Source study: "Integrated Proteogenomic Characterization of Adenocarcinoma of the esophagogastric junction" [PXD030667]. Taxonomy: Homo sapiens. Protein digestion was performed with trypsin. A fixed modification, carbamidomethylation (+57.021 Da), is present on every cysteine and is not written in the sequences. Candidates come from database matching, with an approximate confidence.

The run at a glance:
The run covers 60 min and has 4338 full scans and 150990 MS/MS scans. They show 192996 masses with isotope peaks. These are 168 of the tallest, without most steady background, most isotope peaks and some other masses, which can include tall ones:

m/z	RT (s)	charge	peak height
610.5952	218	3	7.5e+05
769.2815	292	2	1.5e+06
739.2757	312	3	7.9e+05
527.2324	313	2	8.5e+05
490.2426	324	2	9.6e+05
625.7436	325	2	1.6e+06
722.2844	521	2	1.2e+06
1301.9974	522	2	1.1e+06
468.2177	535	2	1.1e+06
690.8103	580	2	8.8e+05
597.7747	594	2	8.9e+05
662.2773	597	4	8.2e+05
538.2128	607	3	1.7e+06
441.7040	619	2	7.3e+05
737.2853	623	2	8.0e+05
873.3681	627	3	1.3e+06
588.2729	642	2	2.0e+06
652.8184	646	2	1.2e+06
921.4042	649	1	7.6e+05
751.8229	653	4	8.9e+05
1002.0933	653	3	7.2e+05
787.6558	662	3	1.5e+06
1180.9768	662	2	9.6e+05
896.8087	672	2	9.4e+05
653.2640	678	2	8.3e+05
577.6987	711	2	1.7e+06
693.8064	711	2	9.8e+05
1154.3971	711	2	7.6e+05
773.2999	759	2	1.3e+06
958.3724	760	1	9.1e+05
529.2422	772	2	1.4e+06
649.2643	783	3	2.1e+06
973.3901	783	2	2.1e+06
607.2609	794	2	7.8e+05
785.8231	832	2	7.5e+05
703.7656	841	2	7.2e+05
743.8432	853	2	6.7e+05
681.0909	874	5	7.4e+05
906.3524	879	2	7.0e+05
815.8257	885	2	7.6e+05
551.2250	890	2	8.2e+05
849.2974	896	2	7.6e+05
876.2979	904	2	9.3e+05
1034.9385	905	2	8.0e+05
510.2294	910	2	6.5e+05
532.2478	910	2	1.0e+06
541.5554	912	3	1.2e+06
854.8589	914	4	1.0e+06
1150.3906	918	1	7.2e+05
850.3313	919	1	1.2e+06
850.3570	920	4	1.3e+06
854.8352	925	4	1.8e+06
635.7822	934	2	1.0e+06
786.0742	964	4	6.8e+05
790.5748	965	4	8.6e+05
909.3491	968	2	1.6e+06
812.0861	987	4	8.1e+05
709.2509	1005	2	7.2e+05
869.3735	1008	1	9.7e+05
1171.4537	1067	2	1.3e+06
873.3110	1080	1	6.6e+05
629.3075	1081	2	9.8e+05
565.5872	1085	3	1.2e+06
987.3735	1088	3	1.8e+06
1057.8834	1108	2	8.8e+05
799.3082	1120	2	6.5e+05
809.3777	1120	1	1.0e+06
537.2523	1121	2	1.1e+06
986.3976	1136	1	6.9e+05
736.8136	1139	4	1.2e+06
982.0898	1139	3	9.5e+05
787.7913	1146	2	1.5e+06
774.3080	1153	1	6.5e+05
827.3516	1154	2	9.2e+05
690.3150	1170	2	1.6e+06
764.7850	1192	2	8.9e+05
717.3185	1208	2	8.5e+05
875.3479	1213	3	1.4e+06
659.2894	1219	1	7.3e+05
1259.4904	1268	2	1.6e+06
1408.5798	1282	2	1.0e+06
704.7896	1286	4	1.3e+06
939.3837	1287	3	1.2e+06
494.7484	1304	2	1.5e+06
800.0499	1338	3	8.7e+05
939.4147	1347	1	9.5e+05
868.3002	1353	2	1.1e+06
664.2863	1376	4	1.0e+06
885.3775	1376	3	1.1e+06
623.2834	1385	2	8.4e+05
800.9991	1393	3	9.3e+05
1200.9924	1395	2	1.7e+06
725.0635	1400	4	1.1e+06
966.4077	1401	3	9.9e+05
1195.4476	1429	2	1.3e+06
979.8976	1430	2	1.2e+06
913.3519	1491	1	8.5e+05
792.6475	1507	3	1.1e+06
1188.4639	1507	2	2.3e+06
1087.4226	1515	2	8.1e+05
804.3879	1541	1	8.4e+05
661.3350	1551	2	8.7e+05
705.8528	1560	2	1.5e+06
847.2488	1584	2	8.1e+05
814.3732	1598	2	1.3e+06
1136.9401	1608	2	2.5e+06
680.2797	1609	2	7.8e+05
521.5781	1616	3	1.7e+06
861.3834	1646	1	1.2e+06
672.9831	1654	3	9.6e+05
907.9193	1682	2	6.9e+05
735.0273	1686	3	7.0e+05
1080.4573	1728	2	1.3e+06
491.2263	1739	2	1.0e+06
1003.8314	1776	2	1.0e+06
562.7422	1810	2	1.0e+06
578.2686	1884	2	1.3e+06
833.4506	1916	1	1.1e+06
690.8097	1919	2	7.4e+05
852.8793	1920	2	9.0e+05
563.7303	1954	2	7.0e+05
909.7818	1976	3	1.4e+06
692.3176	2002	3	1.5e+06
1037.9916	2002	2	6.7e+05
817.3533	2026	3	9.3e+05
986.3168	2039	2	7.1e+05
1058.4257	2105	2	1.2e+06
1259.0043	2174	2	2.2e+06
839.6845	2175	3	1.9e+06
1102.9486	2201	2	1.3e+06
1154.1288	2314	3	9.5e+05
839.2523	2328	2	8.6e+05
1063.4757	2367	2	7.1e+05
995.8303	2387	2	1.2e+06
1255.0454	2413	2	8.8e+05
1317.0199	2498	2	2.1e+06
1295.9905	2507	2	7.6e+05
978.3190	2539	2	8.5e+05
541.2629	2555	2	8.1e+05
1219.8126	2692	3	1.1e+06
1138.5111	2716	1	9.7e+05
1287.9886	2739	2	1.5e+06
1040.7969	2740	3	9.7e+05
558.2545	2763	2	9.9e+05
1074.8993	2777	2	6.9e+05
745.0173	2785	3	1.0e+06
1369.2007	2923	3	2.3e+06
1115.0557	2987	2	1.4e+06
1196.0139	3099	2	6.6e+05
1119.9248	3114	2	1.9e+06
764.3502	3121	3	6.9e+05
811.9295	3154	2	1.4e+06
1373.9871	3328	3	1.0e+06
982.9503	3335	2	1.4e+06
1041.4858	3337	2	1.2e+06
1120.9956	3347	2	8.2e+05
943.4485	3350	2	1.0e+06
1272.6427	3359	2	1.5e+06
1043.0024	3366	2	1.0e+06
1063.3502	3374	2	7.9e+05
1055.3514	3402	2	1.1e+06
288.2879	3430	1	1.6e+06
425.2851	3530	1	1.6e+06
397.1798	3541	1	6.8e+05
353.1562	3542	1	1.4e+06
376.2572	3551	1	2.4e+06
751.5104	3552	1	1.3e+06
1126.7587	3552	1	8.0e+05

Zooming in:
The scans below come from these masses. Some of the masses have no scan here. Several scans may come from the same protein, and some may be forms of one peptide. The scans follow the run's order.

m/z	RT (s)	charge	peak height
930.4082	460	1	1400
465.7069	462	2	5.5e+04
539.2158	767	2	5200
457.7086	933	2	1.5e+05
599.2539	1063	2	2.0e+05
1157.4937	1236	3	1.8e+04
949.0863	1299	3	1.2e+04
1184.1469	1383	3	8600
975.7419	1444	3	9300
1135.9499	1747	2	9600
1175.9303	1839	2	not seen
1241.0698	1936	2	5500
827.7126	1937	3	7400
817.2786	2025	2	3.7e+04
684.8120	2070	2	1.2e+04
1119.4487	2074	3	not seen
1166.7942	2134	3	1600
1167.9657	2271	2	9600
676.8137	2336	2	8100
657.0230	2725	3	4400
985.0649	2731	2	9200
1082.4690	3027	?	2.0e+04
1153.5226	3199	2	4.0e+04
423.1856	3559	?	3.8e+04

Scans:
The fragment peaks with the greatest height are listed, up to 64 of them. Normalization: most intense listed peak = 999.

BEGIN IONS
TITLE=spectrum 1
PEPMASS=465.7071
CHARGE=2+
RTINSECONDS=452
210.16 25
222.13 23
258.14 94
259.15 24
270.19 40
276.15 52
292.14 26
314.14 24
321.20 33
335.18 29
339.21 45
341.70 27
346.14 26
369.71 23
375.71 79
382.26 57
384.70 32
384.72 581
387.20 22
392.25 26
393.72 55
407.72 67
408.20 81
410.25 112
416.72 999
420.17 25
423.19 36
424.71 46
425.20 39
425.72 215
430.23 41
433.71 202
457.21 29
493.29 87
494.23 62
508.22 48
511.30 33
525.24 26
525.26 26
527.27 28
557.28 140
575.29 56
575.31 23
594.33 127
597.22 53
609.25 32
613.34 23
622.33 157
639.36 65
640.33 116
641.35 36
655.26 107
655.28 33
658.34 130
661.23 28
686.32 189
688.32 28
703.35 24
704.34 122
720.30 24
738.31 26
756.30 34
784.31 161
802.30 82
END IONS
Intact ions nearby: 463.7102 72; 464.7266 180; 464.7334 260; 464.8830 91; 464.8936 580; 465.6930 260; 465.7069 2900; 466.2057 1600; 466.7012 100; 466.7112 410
Sequences that fit:
  RLS(+79.97)AM(+15.99)EK (almost certain, 99%)
From: Myelin protein P0 (MPZ, P25189)
Assigned peaks:
y2: 276.15
y3: 423.19
y4: 494.23
y5: 661.23
b2: 270.19
b4: 508.22
b5: 655.26
b6: 784.31
y2-H2O: 258.14
y4-CH4SO: 430.23
y6-H2O: 756.30
b3-H3PO4: 339.21
b4-H3PO4: 410.25
b5-H3PO4: 557.28
b6-H3PO4: 686.32
precursor-H3PO4++: 416.72
precursor-CH4SO++: 433.71

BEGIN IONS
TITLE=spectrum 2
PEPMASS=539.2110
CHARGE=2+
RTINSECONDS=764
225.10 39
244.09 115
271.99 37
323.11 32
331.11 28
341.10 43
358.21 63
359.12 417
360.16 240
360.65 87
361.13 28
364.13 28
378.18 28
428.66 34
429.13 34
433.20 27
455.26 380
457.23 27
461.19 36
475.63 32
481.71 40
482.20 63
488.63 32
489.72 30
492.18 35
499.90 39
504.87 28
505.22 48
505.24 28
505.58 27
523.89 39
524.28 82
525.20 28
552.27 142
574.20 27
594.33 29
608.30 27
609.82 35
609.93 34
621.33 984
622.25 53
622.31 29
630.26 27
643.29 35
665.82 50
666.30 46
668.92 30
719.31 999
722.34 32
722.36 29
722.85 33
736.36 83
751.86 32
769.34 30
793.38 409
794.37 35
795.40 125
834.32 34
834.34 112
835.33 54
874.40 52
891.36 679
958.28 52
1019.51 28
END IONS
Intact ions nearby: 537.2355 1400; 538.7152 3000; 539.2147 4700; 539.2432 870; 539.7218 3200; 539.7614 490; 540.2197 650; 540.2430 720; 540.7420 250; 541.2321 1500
Sequences that fit:
  DAGDPS(+79.97)PPNK (almost certain, 99%)
From: WW domain-containing adapter protein with coiled-coil (WAC, Q9BTA9)
Assigned peaks:
y3: 358.21
y4: 455.26
y5: 622.25
y6: 719.31
y6++: 360.16
y7: 834.34
y8: 891.36
y9++: 481.71
b3: 244.09
b4: 359.12
y5-H3PO4: 524.28
y6-H3PO4: 621.33
y7-H3PO4: 736.36
y8-H3PO4: 793.38
b4-H2O: 341.10
b6-H3PO4: 525.20

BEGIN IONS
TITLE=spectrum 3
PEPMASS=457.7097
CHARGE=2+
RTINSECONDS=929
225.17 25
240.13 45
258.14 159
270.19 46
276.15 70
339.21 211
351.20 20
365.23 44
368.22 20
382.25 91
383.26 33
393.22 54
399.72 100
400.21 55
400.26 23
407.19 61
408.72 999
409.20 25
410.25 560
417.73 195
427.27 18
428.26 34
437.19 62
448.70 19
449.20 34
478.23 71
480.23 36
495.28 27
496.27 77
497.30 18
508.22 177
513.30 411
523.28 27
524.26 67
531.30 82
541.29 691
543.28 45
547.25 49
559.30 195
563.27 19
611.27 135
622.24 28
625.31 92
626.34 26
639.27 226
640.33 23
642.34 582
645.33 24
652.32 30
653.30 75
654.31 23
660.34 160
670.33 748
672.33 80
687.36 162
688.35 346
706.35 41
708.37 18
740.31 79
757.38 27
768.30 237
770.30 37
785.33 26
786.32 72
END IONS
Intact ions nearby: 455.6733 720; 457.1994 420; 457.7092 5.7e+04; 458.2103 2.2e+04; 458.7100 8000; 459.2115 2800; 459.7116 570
Against scan 1, this peptide measures about 15.99 Da lighter. Shared peaks include scan 1's b2, b4 and y2. Shifted by that mass: that scan's b5 to 639.27, b6 to 768.30, y3 to 407.19, y4 to 478.23.
Sequences that fit:
  RLS(+79.97)AMEK (almost certain, 99%)
From: Myelin protein P0 (MPZ, P25189)
Assigned peaks:
y2: 276.15
y3: 407.19
y4: 478.23
b2: 270.19
b3: 437.19
b4: 508.22
b5: 639.27
b6: 768.30
y2-H2O: 258.14
y5-H3PO4: 547.25
b3-H3PO4: 339.21
b4-H3PO4: 410.25
b5-H3PO4: 541.29
b5-NH3: 622.24
b6-H3PO4: 670.33
a4: 480.23
a5: 611.27
a6: 740.31
precursor-H3PO4++: 408.72
precursor-H2O++: 448.70
precursor-NH3++: 449.20

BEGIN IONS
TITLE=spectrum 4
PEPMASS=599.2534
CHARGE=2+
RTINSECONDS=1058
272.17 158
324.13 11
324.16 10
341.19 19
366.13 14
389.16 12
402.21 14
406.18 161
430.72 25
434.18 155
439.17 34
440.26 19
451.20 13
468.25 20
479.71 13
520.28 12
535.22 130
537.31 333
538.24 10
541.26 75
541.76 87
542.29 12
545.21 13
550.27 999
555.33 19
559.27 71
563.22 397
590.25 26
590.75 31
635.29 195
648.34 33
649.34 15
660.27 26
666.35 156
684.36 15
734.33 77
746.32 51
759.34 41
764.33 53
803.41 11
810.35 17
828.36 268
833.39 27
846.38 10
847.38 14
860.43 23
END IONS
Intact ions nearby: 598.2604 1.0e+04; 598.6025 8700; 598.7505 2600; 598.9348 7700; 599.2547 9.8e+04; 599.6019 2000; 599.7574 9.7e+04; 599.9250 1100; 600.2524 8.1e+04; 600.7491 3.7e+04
Sequences that fit:
  (-17.03)-QQGHEPVS(+79.97)PR (almost certain, 99%)
From: WW domain-containing adapter protein with coiled-coil (WAC, Q9BTA9)
Assigned peaks:
y2: 272.17
y3: 439.17
y4: 538.24
y5: 635.29
y6: 764.33
y7++: 451.20
y8++: 479.71
b4: 434.18
b5: 563.22
b6: 660.27
b7: 759.34
y3-H3PO4: 341.19
y4-H3PO4: 440.26
y5-H3PO4: 537.31
y6-H3PO4: 666.35
y6-H2O: 746.32
y7-H3PO4: 803.41
y7-H3PO4++: 402.21
y8-H3PO4: 860.43
y8-H3PO4++: 430.72
y9-NH3++: 535.22
b5-H2O: 545.21
b8-H3PO4: 828.36
a4: 406.18
precursor-H3PO4++: 550.27
precursor-H2O++: 590.25
precursor-NH3++: 590.75
GHE internal: 324.13

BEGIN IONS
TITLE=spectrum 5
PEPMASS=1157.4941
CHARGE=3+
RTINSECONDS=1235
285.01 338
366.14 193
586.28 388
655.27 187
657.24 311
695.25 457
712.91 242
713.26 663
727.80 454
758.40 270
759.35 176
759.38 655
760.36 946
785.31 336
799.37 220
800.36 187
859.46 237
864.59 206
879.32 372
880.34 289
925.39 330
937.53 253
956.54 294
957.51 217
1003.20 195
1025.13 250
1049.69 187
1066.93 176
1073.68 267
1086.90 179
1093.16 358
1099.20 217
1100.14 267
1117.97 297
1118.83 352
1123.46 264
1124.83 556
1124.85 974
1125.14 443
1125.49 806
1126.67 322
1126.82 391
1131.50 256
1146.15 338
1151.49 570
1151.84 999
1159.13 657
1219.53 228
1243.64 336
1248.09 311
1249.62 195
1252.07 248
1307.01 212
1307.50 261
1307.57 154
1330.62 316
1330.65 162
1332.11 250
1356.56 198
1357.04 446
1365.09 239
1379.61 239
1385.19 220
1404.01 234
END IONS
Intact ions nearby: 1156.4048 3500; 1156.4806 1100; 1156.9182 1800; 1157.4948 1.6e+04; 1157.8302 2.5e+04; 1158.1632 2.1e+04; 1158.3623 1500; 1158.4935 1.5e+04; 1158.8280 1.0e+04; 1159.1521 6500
Sequences that fit:
  S(+79.97)SSQRSPSPGPNHTS(+79.97)NSSNASNATVVPQNSSAR (less likely, 10%)
  S(+79.97)SSQRSPS(+79.97)PGPNHTSNSSNASNATVVPQNSSAR (less likely, 10%)
  S(+79.97)SSQRS(+79.97)PSPGPNHTSNSSNASNATVVPQNSSAR (less likely, 10%)
  S(+79.97)SSQRSPSPGPNHTSNSS(+79.97)NASNATVVPQNSSAR (less likely, 5%)
The peaks do not settle the modification site.
From: WW domain-containing adapter protein with coiled-coil (WAC, Q9BTA9), if the peptide is right
Assigned peaks for the first candidate:
y7: 759.38
y9: 957.51
y12: 1243.64
y13: 1330.65
y27++: 1379.61
b6: 713.26
b25++: 1307.01
b26++: 1356.56
y27-H3PO4++: 1330.62
b6-H2O: 695.25
b8-H3PO4: 799.37
b8-H2O: 879.32
b15-H3PO4++: 785.31
b26-H3PO4++: 1307.57
precursor-H3PO4+++: 1124.83
precursor-H2O+++: 1151.49
precursor-NH3+++: 1151.84

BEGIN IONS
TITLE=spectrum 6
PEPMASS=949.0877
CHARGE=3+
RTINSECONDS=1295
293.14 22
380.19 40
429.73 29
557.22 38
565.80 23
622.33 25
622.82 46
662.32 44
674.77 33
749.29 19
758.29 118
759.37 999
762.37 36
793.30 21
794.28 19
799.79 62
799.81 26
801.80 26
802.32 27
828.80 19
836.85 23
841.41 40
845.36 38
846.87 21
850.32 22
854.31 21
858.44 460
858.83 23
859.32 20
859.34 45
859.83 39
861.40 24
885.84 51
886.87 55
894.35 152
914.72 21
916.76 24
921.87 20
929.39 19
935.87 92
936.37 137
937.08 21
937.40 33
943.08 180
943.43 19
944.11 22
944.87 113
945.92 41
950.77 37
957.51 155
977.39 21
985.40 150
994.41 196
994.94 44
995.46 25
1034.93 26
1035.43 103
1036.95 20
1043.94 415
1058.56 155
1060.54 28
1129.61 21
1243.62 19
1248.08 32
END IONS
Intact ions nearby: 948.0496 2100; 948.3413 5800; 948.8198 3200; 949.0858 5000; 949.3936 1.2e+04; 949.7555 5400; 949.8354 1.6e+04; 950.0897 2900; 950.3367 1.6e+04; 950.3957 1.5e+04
Sequences that fit:
  S(+79.97)PSPGPNHTSNSSNASNATVVPQNSSAR (about even, 60%)
  SPS(+79.97)PGPNHTSNSSNASNATVVPQNSSAR (less likely, 25%)
The peaks do not settle the modification site.
From: WW domain-containing adapter protein with coiled-coil (WAC, Q9BTA9)
Assigned peaks for the first candidate:
y6: 662.32
y7: 759.37
y7++: 380.19
y8: 858.44
y8++: 429.73
y9: 957.51
y10: 1058.56
y11: 1129.61
y12: 1243.62
y12++: 622.33
b8: 854.31
b15++: 758.29
b16++: 801.80
b17++: 858.83
b18++: 894.35
b19++: 944.87
b20++: 994.41
b21++: 1043.94
y8-NH3: 841.41
b15-H2O++: 749.29
b16-NH3++: 793.30
b17-NH3++: 850.32
b18-H3PO4++: 845.36
b18-NH3++: 885.84
b19-H2O++: 935.87
b19-NH3++: 936.37
b20-H2O++: 985.40
b21-H3PO4++: 994.94
b21-H2O++: 1034.93
b21-NH3++: 1035.43
precursor-H2O+++: 943.08
b17++ M+1: 859.34

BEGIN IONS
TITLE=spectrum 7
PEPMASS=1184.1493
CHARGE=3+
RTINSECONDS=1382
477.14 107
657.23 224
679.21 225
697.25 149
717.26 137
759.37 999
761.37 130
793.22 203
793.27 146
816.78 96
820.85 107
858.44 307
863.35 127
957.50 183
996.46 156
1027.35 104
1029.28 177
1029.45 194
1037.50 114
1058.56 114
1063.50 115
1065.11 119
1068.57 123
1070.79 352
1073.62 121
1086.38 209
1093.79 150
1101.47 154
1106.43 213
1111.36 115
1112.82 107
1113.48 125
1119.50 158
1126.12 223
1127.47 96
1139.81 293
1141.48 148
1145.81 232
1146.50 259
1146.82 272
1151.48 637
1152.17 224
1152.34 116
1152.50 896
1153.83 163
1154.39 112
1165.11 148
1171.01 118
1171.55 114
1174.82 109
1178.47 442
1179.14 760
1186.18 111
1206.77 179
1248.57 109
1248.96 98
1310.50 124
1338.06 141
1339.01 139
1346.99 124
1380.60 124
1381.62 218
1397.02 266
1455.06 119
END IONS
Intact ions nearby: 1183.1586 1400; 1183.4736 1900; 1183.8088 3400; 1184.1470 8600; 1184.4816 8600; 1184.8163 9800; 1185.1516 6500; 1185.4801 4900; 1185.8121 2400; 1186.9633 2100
Sequences that fit:
  S(+79.97)SSQRS(+79.97)PS(+79.97)PGPNHTSNSSNASNATVVPQNSSAR (less likely, 20%)
  S(+79.97)S(+79.97)SQRSPS(+79.97)PGPNHTSNSSNASNATVVPQNSSAR (less likely, 5%)
  S(+79.97)SS(+79.97)QRSPS(+79.97)PGPNHTSNSSNASNATVVPQNSSAR (less likely, 5%)
  SS(+79.97)SQRS(+79.97)PS(+79.97)PGPNHTSNSSNASNATVVPQNSSAR (less likely, 5%)
The peaks do not settle the modification site.
From: WW domain-containing adapter protein with coiled-coil (WAC, Q9BTA9), if the peptide is right
Assigned peaks for the first candidate:
y7: 759.37
y8: 858.44
y9: 957.50
y10: 1058.56
y20++: 996.46
b6: 793.22
b21++: 1154.39
b25++: 1346.99
y22-NH3++: 1113.48
precursor-H3PO4+++: 1151.48
precursor-NH3+++: 1178.47

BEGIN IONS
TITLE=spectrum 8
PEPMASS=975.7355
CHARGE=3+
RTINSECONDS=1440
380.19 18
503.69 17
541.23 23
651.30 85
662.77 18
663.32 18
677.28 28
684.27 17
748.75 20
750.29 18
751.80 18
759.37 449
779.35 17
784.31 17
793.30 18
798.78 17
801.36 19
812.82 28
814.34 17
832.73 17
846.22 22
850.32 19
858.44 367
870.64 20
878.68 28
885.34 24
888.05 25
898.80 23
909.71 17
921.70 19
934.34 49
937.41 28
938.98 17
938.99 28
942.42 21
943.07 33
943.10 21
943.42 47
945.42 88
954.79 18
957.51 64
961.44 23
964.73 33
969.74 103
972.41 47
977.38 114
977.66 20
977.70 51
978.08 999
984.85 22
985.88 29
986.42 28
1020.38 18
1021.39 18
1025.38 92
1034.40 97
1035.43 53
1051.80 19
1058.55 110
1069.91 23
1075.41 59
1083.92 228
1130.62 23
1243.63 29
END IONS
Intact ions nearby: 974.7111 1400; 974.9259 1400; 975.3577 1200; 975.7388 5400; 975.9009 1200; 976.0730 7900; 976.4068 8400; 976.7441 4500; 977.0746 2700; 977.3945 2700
Sequences that fit:
  S(+79.97)PSPGPNHTSNSSNAS(+79.97)NATVVPQNSSAR (less likely, 30%)
  SPS(+79.97)PGPNHTSNSSNAS(+79.97)NATVVPQNSSAR (less likely, 15%)
  S(+79.97)PSPGPNHTSNSS(+79.97)NASNATVVPQNSSAR (less likely, 5%)
  S(+79.97)PSPGPNHTSNS(+79.97)SNASNATVVPQNSSAR (less likely, 5%)
The peaks do not settle the modification site.
From: WW domain-containing adapter protein with coiled-coil (WAC, Q9BTA9), if the peptide is right
Assigned peaks for the first candidate:
y7: 759.37
y7++: 380.19
y8: 858.44
y9: 957.51
y10: 1058.55
y12: 1243.63
y18++: 942.42
b18++: 934.34
b19++: 984.85
b20++: 1034.40
b21++: 1083.92
b18-H3PO4++: 885.34
b21-NH3++: 1075.41
precursor-H2O+++: 969.74

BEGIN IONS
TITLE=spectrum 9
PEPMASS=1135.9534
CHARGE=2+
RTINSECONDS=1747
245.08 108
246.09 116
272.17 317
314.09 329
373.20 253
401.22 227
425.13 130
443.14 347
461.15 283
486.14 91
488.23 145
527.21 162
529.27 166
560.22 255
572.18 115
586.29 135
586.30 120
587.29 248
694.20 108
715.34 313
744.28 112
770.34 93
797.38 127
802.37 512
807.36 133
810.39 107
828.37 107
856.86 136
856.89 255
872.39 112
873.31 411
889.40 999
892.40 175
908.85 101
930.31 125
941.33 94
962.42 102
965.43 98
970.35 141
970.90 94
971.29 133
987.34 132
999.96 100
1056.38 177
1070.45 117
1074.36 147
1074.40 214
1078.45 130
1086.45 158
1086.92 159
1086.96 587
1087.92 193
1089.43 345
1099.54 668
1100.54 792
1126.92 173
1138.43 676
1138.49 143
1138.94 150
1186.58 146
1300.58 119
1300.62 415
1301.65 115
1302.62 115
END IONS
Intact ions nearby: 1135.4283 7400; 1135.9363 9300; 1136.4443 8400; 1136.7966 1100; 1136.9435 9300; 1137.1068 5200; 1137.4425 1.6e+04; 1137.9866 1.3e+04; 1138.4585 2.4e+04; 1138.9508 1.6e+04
Sequences that fit:
  DESEVS(+79.97)DEGGSPISSEGQEPR (almost certain, 99%)
From: Cyclin-G-associated kinase (GAK, O14976)
Assigned peaks:
y2: 272.17
y3: 401.22
y4: 529.27
y5: 586.29
y6: 715.34
y7: 802.37
y8: 889.40
y10: 1099.54
y11: 1186.58
y13: 1300.62
y20++: 1078.45
b2: 245.08
b4: 461.15
b5: 560.22
b8: 971.29
y8-NH3: 872.39
y16-H3PO4++: 807.36
y17-H3PO4++: 856.89
b3-H2O: 314.09
b4-H2O: 443.14
b7-H3PO4: 744.28
b8-H3PO4: 873.31
b9-H3PO4: 930.31
b10-H3PO4: 987.34
b11-H3PO4: 1074.40
precursor-H3PO4++: 1086.96
y10 M+1: 1100.54

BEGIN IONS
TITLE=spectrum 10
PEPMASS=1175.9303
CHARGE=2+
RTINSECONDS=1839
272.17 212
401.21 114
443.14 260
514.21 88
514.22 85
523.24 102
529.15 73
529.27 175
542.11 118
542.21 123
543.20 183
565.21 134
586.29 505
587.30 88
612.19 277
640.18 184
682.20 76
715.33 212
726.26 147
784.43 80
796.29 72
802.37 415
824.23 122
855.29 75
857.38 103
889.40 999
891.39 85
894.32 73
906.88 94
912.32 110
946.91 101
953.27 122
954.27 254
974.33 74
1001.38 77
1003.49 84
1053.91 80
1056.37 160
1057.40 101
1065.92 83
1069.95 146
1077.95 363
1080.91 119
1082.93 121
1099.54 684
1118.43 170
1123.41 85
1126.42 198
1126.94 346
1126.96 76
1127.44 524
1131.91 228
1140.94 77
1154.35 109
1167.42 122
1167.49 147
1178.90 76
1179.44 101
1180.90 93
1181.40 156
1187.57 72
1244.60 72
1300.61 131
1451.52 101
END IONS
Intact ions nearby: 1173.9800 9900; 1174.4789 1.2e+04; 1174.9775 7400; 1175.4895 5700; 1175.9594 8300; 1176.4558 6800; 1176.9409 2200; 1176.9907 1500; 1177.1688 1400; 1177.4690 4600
Against scan 9, the neutral mass is about 79.95 Da heavier. Recurring here: scan 9's y3, y4, y5, y6, y7, y8, y10 and y13. Shifted by that mass, divided by the ion's charge: that scan's b5 to 640.18, y20++ to 1118.43.
Sequences that fit:
  DES(+79.97)EVS(+79.97)DEGGSPISSEGQEPR (almost certain, 98%)
From: Cyclin-G-associated kinase (GAK, O14976)
Assigned peaks:
y2: 272.17
y3: 401.21
y4: 529.27
y5: 586.29
y6: 715.33
y7: 802.37
y8: 889.40
y10: 1099.54
y13: 1300.61
y19++: 1053.91
y20++: 1118.43
b5: 640.18
b4-H3PO4: 443.14
b5-H3PO4: 542.21
b7-H3PO4: 824.23
b8-H3PO4: 953.27
b11-H3PO4: 1154.35
b14-H3PO4: 1451.52
a5: 612.19
precursor-H3PO4++: 1126.94
precursor-NH3++: 1167.42
precursor-H3PO4++ M+1: 1127.44

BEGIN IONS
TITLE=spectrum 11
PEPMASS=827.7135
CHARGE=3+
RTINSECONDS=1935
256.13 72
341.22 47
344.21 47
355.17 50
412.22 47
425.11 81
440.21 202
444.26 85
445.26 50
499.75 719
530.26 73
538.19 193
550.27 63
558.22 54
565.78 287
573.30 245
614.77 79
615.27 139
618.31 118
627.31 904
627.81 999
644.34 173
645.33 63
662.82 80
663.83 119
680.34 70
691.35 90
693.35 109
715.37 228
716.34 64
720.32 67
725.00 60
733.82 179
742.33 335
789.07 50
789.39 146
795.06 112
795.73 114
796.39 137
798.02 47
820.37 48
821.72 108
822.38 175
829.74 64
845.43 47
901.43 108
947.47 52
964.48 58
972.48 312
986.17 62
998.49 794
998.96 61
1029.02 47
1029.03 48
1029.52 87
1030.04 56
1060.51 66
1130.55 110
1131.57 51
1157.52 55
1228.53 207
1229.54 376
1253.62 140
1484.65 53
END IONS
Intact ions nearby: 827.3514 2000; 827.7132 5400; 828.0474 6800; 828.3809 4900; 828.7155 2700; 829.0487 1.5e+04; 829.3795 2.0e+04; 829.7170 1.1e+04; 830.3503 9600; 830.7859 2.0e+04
Sequences that fit:
  S(+79.97)AGELPAAHTAAAPGTPGEAAETPAR (highly likely, 90%)
From: SH2B adapter protein 3 (SH2B3, Q9UQQ2)
Assigned peaks:
y4: 444.26
y5: 573.30
y6: 644.34
y7: 715.37
y9: 901.43
y10: 998.49
y10++: 499.75
y11++: 550.27
y13: 1253.62
y13++: 627.31
y14++: 662.82
y21++: 972.48
y22++: 1029.02
b4: 425.11
b5: 538.19
b13: 1228.53
b13++: 614.77
b16++: 742.33
y13-H2O++: 618.31
b5-H3PO4: 440.21
b12-H3PO4++: 530.26
b13-H3PO4: 1130.55
b13-H3PO4++: 565.78
b16-H3PO4++: 693.35
precursor-H3PO4+++: 795.06
precursor-H2O+++: 821.72
PGT internal: 256.13
y13++ M+1: 627.81
y22++ M+1: 1029.52

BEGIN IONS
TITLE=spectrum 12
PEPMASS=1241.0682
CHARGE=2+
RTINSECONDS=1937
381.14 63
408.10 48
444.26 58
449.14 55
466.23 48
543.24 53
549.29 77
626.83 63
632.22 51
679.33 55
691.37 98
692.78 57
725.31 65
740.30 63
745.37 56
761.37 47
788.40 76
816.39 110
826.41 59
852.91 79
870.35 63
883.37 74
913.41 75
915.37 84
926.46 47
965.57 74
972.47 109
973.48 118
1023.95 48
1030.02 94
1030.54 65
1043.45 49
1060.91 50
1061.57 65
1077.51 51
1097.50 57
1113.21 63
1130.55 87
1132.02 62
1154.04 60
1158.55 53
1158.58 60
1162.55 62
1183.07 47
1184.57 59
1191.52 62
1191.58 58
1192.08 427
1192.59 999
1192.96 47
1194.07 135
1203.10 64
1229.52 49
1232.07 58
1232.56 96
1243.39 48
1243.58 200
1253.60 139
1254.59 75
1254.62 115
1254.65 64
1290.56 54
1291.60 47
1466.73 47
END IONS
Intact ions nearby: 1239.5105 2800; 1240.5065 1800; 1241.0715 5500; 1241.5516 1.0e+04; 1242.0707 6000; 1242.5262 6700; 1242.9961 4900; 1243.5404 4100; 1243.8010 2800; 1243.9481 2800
The same neutral mass as scan 11, in a different charge state and at about the same time. The peaks in common include that scan's y4, y13 and y21++.
Sequences that fit:
  S(+79.97)AGELPAAHTAAAPGTPGEAAETPAR (more likely than not, 70%)
From: SH2B adapter protein 3 (SH2B3, Q9UQQ2), if the peptide is right
Assigned peaks:
y4: 444.26
y13: 1253.60
y16: 1466.73
y18++: 852.91
y21++: 972.47
b25++: 1154.04
y8-H2O: 826.41
b9-H3PO4: 816.39
b13-H3PO4: 1130.55
precursor-H3PO4++: 1192.08
precursor-H2O++: 1232.07
precursor-NH3++: 1232.56
precursor-H3PO4++ M+1: 1192.59

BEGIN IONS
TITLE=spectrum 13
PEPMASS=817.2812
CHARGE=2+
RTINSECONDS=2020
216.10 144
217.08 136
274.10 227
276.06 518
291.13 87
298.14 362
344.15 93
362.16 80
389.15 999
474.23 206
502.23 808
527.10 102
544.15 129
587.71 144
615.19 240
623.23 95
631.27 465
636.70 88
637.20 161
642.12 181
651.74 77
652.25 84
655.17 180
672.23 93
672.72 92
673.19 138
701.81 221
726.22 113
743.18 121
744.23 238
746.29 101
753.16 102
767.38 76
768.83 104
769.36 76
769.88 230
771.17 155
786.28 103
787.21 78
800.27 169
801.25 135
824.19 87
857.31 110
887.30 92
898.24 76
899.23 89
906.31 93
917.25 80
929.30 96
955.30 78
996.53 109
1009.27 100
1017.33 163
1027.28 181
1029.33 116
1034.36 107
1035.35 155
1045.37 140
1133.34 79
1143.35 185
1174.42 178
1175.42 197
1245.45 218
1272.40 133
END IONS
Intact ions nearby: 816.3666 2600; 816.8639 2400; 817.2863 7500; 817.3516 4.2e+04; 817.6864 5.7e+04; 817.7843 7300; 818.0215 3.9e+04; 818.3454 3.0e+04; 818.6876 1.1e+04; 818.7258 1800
Sequences that fit:
  DCLIEDS(+79.97)DDEAGQS (almost certain, 99%)
From: Cytoplasmic tRNA 2-thiolation protein 2 (CTU2, Q2VPK5)
Assigned peaks:
y4: 362.16
b2: 276.06
b3: 389.15
b4: 502.23
b5: 631.27
b9: 1143.35
b10: 1272.40
y2-H2O: 216.10
y2-NH3: 217.08
y3-NH3: 274.10
y4-H2O: 344.15
y10-H3PO4: 1034.36
b9-H3PO4: 1045.37
b10-H3PO4: 1174.42
b11-H3PO4: 1245.45
a4: 474.23
EDS(+79.97)D internal: 527.10
b10-H3PO4 M+1: 1175.42

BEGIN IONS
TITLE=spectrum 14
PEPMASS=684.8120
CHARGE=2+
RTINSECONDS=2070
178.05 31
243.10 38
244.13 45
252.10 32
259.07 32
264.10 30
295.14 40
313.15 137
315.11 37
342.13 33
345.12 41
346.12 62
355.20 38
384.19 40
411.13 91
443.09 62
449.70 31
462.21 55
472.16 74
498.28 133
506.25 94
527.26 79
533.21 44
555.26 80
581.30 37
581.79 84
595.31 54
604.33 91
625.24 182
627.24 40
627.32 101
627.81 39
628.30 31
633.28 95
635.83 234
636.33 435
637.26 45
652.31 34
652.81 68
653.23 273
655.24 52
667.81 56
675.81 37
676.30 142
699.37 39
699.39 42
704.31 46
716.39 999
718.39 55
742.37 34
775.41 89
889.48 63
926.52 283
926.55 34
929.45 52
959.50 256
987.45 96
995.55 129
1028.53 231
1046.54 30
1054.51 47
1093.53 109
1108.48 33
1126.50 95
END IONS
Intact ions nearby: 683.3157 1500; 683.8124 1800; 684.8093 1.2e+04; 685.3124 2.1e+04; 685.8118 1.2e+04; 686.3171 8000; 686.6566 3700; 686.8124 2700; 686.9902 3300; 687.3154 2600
Sequences that fit:
  M(+15.99)QS(+79.97)PIPLTETR (almost certain, 99%)
From: Cytoplasmic tRNA 2-thiolation protein 2 (CTU2, Q2VPK5)
Assigned peaks:
y4: 506.25
y6: 716.39
y8: 926.52
y9: 1093.53
b3: 443.09
b5: 653.23
y6-NH3: 699.37
y9-H3PO4: 995.55
y9-H3PO4++: 498.28
b2-NH3: 259.07
b3-H3PO4: 345.12
b5-H3PO4: 555.26
b6-H3PO4: 652.31
a5: 625.24
precursor-H3PO4++: 635.83
precursor-CH4SO++: 652.81
precursor-H2O++: 675.81
precursor-NH3++: 676.30

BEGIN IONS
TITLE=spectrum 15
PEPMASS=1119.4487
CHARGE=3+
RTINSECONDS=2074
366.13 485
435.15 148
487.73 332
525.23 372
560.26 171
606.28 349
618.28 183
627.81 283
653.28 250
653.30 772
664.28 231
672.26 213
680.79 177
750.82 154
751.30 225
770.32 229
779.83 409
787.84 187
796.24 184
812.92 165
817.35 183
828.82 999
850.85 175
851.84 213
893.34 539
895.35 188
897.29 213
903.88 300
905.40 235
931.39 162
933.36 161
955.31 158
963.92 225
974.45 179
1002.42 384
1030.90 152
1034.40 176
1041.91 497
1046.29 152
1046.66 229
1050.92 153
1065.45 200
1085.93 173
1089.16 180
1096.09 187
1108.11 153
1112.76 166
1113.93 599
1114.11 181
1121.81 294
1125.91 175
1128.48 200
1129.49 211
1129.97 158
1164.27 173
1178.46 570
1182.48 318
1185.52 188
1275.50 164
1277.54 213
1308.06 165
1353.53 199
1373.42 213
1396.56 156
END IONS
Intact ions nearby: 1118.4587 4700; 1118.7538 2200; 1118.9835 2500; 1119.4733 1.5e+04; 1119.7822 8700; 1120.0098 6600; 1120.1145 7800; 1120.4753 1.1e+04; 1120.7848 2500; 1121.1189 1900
Sequences that fit:
  (-17.03)-QPGSTAQYDAGAGSPEAEPTDSDS(+79.97)PPSSSADASR (more likely than not, 65%)
  (-17.03)-QPGSTAQYDAGAGSPEAEPTDS(+79.97)DSPPSSSADASR (less likely, 20%)
The peaks do not settle the modification site.
From: Cyclin-G-associated kinase (GAK, O14976)
Assigned peaks for the first candidate:
y6: 606.28
y10: 974.45
y10++: 487.73
y13++: 672.26
y16++: 828.82
y17++: 893.34
y20++: 1041.91
y22++: 1113.93
b6: 525.23
b7: 653.30
b10: 1002.42
y14-H3PO4++: 680.79
y16-H3PO4++: 779.83

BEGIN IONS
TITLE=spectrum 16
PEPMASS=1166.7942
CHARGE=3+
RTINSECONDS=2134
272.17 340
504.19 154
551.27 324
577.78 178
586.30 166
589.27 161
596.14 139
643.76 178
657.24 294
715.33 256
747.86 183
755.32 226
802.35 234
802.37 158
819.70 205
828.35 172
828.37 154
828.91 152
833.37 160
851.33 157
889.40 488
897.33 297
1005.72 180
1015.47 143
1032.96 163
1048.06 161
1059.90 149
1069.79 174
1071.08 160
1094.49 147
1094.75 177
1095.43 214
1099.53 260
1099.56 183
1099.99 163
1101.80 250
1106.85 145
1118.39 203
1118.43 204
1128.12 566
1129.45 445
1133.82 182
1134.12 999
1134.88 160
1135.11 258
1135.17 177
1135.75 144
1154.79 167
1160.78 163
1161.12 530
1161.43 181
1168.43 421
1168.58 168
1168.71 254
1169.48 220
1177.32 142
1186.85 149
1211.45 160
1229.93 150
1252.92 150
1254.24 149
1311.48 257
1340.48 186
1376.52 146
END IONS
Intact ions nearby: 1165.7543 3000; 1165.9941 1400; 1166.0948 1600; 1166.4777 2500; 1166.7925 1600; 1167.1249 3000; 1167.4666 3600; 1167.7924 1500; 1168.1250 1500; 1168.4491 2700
Sequences that fit:
  ESES(+79.97)ALMEDRDESEVSDEGGS(+79.97)PISSEGQEPR (less likely, 20%)
  ESESALMEDRDES(+79.97)EVSDEGGS(+79.97)PISSEGQEPR (less likely, 15%)
  ESESALMEDRDESEVS(+79.97)DEGGS(+79.97)PISSEGQEPR (less likely, 15%)
  ES(+79.97)ESALMEDRDESEVSDEGGS(+79.97)PISSEGQEPR (less likely, 15%)
The peaks do not settle the modification site.
From: Cyclin-G-associated kinase (GAK, O14976), if the peptide is right
Assigned peaks for the first candidate:
y2: 272.17
y5: 586.30
y6: 715.33
y7: 802.37
y8: 889.40
y10: 1099.53
y14++: 755.32
b18++: 1059.90
y11-H3PO4: 1168.58
b10-NH3: 1211.45
b24-NH3++: 1340.48
precursor-H3PO4+++: 1134.12
precursor-H2O+++: 1160.78
precursor-NH3+++: 1161.12

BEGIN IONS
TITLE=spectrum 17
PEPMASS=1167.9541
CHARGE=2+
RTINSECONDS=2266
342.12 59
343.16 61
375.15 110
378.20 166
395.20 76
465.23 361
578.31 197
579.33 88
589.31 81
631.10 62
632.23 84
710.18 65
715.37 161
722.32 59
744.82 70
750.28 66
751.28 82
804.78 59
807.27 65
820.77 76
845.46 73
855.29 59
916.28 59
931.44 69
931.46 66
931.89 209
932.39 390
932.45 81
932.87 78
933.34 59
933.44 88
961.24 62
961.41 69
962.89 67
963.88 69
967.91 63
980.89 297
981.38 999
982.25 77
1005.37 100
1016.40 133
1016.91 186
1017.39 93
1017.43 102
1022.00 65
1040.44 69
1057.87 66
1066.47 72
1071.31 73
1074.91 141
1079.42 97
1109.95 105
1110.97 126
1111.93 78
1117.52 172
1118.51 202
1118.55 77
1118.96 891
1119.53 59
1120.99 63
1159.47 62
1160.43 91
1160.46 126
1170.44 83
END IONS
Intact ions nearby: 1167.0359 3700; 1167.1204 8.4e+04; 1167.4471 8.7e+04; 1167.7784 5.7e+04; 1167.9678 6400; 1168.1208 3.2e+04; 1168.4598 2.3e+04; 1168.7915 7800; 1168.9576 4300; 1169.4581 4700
Sequences that fit:
  TSDAPYDS(+79.97)ADDWSEHISSSGK (almost certain, 99%)
From: WW domain-containing adapter protein with coiled-coil (WAC, Q9BTA9)
Assigned peaks:
y4: 378.20
y5: 465.23
y6: 578.31
y7: 715.37
y9: 931.44
y10: 1117.52
y17++: 980.89
y18++: 1016.40
b4: 375.15
b7: 750.28
y17-H3PO4++: 931.89
b10-H3PO4: 1005.37
b19-H3PO4++: 1017.39
precursor-H3PO4++: 1118.96
y17-H3PO4++ M+1: 932.39
y18++ M+1: 1016.91
y10 M+1: 1118.51

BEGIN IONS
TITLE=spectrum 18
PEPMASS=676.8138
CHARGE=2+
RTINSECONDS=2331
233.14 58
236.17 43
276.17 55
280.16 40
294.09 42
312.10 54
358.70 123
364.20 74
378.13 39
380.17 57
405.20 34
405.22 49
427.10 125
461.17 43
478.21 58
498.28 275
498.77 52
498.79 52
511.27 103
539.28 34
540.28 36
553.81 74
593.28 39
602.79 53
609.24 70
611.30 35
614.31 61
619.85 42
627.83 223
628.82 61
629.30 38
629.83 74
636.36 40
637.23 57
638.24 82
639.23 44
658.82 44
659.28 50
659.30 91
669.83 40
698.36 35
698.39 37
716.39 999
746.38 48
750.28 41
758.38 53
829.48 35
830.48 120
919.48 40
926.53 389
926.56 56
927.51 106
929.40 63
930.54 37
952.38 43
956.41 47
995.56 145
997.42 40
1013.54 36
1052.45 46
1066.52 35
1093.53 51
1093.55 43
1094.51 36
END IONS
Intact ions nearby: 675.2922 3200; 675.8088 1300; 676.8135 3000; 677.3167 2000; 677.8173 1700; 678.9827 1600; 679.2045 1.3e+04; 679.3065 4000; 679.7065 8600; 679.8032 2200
Compared with scan 14, the neutral mass is about 16.00 Da lighter. Shared peaks include scan 14's y6, y8 and y9. Moved by the same mass: scan 14's b3 to 427.10, b5 to 637.23.
Sequences that fit:
  MQS(+79.97)PIPLTETR (almost certain, 99%)
From: Cytoplasmic tRNA 2-thiolation protein 2 (CTU2, Q2VPK5)
Assigned peaks:
y2: 276.17
y3: 405.20
y6: 716.39
y6++: 358.70
y7: 829.48
y8: 926.53
y9: 1093.53
y10++: 611.30
b3: 427.10
b5: 637.23
y6-H2O: 698.39
y9-H3PO4: 995.56
y9-H3PO4++: 498.28
a5: 609.24
precursor-H3PO4++: 627.83

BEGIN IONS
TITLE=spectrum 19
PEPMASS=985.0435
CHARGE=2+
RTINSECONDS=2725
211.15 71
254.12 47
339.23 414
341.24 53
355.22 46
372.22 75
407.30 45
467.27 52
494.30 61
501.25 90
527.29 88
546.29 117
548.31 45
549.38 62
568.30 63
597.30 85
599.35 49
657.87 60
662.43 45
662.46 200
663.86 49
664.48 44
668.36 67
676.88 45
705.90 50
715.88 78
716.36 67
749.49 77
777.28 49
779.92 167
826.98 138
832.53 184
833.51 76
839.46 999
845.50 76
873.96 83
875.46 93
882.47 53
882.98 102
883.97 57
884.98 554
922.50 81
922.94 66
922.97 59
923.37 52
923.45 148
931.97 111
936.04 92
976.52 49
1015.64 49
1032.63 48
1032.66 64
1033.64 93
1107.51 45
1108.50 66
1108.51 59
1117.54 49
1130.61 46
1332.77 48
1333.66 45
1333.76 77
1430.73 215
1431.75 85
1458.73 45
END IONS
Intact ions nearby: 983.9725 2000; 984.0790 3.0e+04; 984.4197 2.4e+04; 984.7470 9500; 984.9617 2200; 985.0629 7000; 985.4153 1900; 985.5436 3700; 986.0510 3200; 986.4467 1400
Sequences that fit:
  TVPIKPLIST(+79.97)PPVSSQPK (more likely than not, 75%)
  TVPIKPLIS(+79.97)TPPVSSQPK (less likely, 20%)
The peaks do not settle the modification site.
From: WW domain-containing adapter protein with coiled-coil (WAC, Q9BTA9)
Assigned peaks for the first candidate:
y3: 372.22
y5: 546.29
y8: 839.46
y10: 1107.51
y12: 1333.66
y13: 1430.73
y13++: 715.88
y14++: 779.92
y16++: 884.98
b7: 749.49
b10: 1130.61
y9-H3PO4: 922.50
y13-H3PO4: 1332.77
b10-H3PO4: 1032.63
precursor-H3PO4++: 936.04
precursor-NH3++: 976.52
PI internal: 211.15
PIKPL internal: 549.38
PIKPLI internal: 662.46
y10 M+1: 1108.51

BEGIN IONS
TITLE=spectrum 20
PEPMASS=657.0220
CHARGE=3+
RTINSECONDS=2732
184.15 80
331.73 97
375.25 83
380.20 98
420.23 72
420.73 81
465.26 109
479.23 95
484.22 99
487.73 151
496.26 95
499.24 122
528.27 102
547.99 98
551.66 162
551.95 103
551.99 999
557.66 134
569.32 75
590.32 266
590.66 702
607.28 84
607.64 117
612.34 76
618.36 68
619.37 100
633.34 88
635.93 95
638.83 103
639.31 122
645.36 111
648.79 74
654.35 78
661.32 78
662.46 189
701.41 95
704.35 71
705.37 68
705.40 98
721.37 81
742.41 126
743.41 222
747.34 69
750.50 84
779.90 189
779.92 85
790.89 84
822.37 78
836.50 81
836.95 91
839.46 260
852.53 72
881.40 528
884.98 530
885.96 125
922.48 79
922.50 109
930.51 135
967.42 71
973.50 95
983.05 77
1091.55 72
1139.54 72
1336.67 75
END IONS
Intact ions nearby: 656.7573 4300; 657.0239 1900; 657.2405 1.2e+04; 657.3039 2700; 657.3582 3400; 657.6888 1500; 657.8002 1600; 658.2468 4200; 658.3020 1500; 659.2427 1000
Sequences that fit:
  TVPIKPLIS(+79.97)TPPVSSQPK (about even, 40%)
  TVPIKPLIST(+79.97)PPVSSQPK (about even, 40%)
The peaks do not settle the modification site.
From: WW domain-containing adapter protein with coiled-coil (WAC, Q9BTA9), if the peptide is right
Assigned peaks for the first candidate:
y6: 645.36
y7: 742.41
y8: 839.46
y8++: 420.23
y14++: 779.92
y16++: 884.98
y16+++: 590.32
b7++: 375.25
y5-H2O: 528.27
y9-H2O: 922.50
y12-H3PO4++: 618.36
b6-NH3: 619.37
b12-NH3++: 654.35

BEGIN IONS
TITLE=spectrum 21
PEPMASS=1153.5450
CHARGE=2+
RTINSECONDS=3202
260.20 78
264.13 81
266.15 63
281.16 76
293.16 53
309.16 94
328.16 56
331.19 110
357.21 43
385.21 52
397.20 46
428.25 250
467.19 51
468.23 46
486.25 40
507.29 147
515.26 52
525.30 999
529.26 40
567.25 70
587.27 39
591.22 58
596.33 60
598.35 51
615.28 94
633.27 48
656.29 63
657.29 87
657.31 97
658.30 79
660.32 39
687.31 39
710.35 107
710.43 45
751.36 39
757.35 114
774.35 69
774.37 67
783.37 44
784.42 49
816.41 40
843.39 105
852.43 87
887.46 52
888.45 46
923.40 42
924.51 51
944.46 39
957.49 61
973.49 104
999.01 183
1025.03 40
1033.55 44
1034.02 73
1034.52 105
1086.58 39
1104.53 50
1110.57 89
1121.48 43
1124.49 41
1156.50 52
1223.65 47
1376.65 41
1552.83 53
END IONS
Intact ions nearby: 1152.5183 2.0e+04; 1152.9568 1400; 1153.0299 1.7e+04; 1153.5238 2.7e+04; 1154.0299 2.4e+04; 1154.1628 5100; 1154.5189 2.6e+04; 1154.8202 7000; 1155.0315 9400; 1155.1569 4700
Sequences that fit:
  AAS(+79.97)PPSYTLDLGESQLAPPPSK (almost certain, 98%)
From: Striatin-interacting protein 2 (STRIP2, Q9ULQ0)
Assigned peaks:
y3: 331.19
y4: 428.25
y5: 525.30
y9: 924.51
y11: 1110.57
y12: 1223.65
y19++: 999.01
b6: 591.22
y5-H2O: 507.29
b4-H3PO4: 309.16
b7-H3PO4: 656.29
b8-H3PO4: 757.35
APP internal: 266.15

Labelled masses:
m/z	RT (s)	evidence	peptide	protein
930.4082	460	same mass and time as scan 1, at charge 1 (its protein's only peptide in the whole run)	RLS(+79.97)AM(+15.99)EK	MPZ (rests on one peptide)
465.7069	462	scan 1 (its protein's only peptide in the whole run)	RLS(+79.97)AM(+15.99)EK	MPZ (rests on one peptide)
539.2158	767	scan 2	DAGDPS(+79.97)PPNK	WAC
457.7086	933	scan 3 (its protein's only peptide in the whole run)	RLS(+79.97)AMEK	MPZ (rests on one peptide)
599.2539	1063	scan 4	(-17.03)-QQGHEPVS(+79.97)PR	WAC
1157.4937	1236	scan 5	S(+79.97)SSQRSPSPGPNHTS(+79.97)NSSNASNATVVPQNSSAR (only a guess)	WAC, if the peptide is right
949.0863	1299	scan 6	S(+79.97)PSPGPNHTSNSSNASNATVVPQNSSAR (site uncertain)	WAC
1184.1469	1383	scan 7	S(+79.97)SSQRS(+79.97)PS(+79.97)PGPNHTSNSSNASNATVVPQNSSAR (only a guess)	WAC, if the peptide is right
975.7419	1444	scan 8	S(+79.97)PSPGPNHTSNSSNAS(+79.97)NATVVPQNSSAR (only a guess)	WAC, if the peptide is right
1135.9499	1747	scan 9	DESEVS(+79.97)DEGGSPISSEGQEPR	GAK
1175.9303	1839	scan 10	DES(+79.97)EVS(+79.97)DEGGSPISSEGQEPR	GAK
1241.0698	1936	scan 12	S(+79.97)AGELPAAHTAAAPGTPGEAAETPAR (uncertain)	SH2B3, if the peptide is right
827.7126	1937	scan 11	S(+79.97)AGELPAAHTAAAPGTPGEAAETPAR	SH2B3
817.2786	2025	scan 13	DCLIEDS(+79.97)DDEAGQS	CTU2
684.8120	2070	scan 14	M(+15.99)QS(+79.97)PIPLTETR	CTU2
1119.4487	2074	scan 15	(-17.03)-QPGSTAQYDAGAGSPEAEPTDSDS(+79.97)PPSSSADASR (site uncertain)	GAK
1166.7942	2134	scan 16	ESES(+79.97)ALMEDRDESEVSDEGGS(+79.97)PISSEGQEPR (only a guess)	GAK, if the peptide is right
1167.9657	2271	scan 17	TSDAPYDS(+79.97)ADDWSEHISSSGK	WAC
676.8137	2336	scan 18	MQS(+79.97)PIPLTETR	CTU2
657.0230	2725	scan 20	TVPIKPLIS(+79.97)TPPVSSQPK (only a guess)	WAC, if the peptide is right
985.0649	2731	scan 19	TVPIKPLIST(+79.97)PPVSSQPK (site uncertain)	WAC
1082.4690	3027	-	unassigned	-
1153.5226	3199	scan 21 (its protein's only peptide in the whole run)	AAS(+79.97)PPSYTLDLGESQLAPPPSK	STRIP2 (rests on one peptide)
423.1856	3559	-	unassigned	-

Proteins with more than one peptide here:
- Scans 2, 4, 6, 17 and 19: 5 peptides of WW domain-containing adapter protein with coiled-coil (WAC, Q9BTA9). These scans cover residues 48-57, 124-144, 462-479, 504-513 and 523-550 of its 647 residues. Scans 5, 7, 8 and 20 may belong here too.
- Scans 9, 10 and 15: 2 peptides of Cyclin-G-associated kinase (GAK, O14976). These scans cover residues 757-790 and 824-844 of its 1311 residues. Scan 16 may belong here too.
- Scans 13, 14 and 18: 2 peptides of Cytoplasmic tRNA 2-thiolation protein 2 (CTU2, Q2VPK5). These scans cover residues 417-427 and 502-515 of its 515 residues.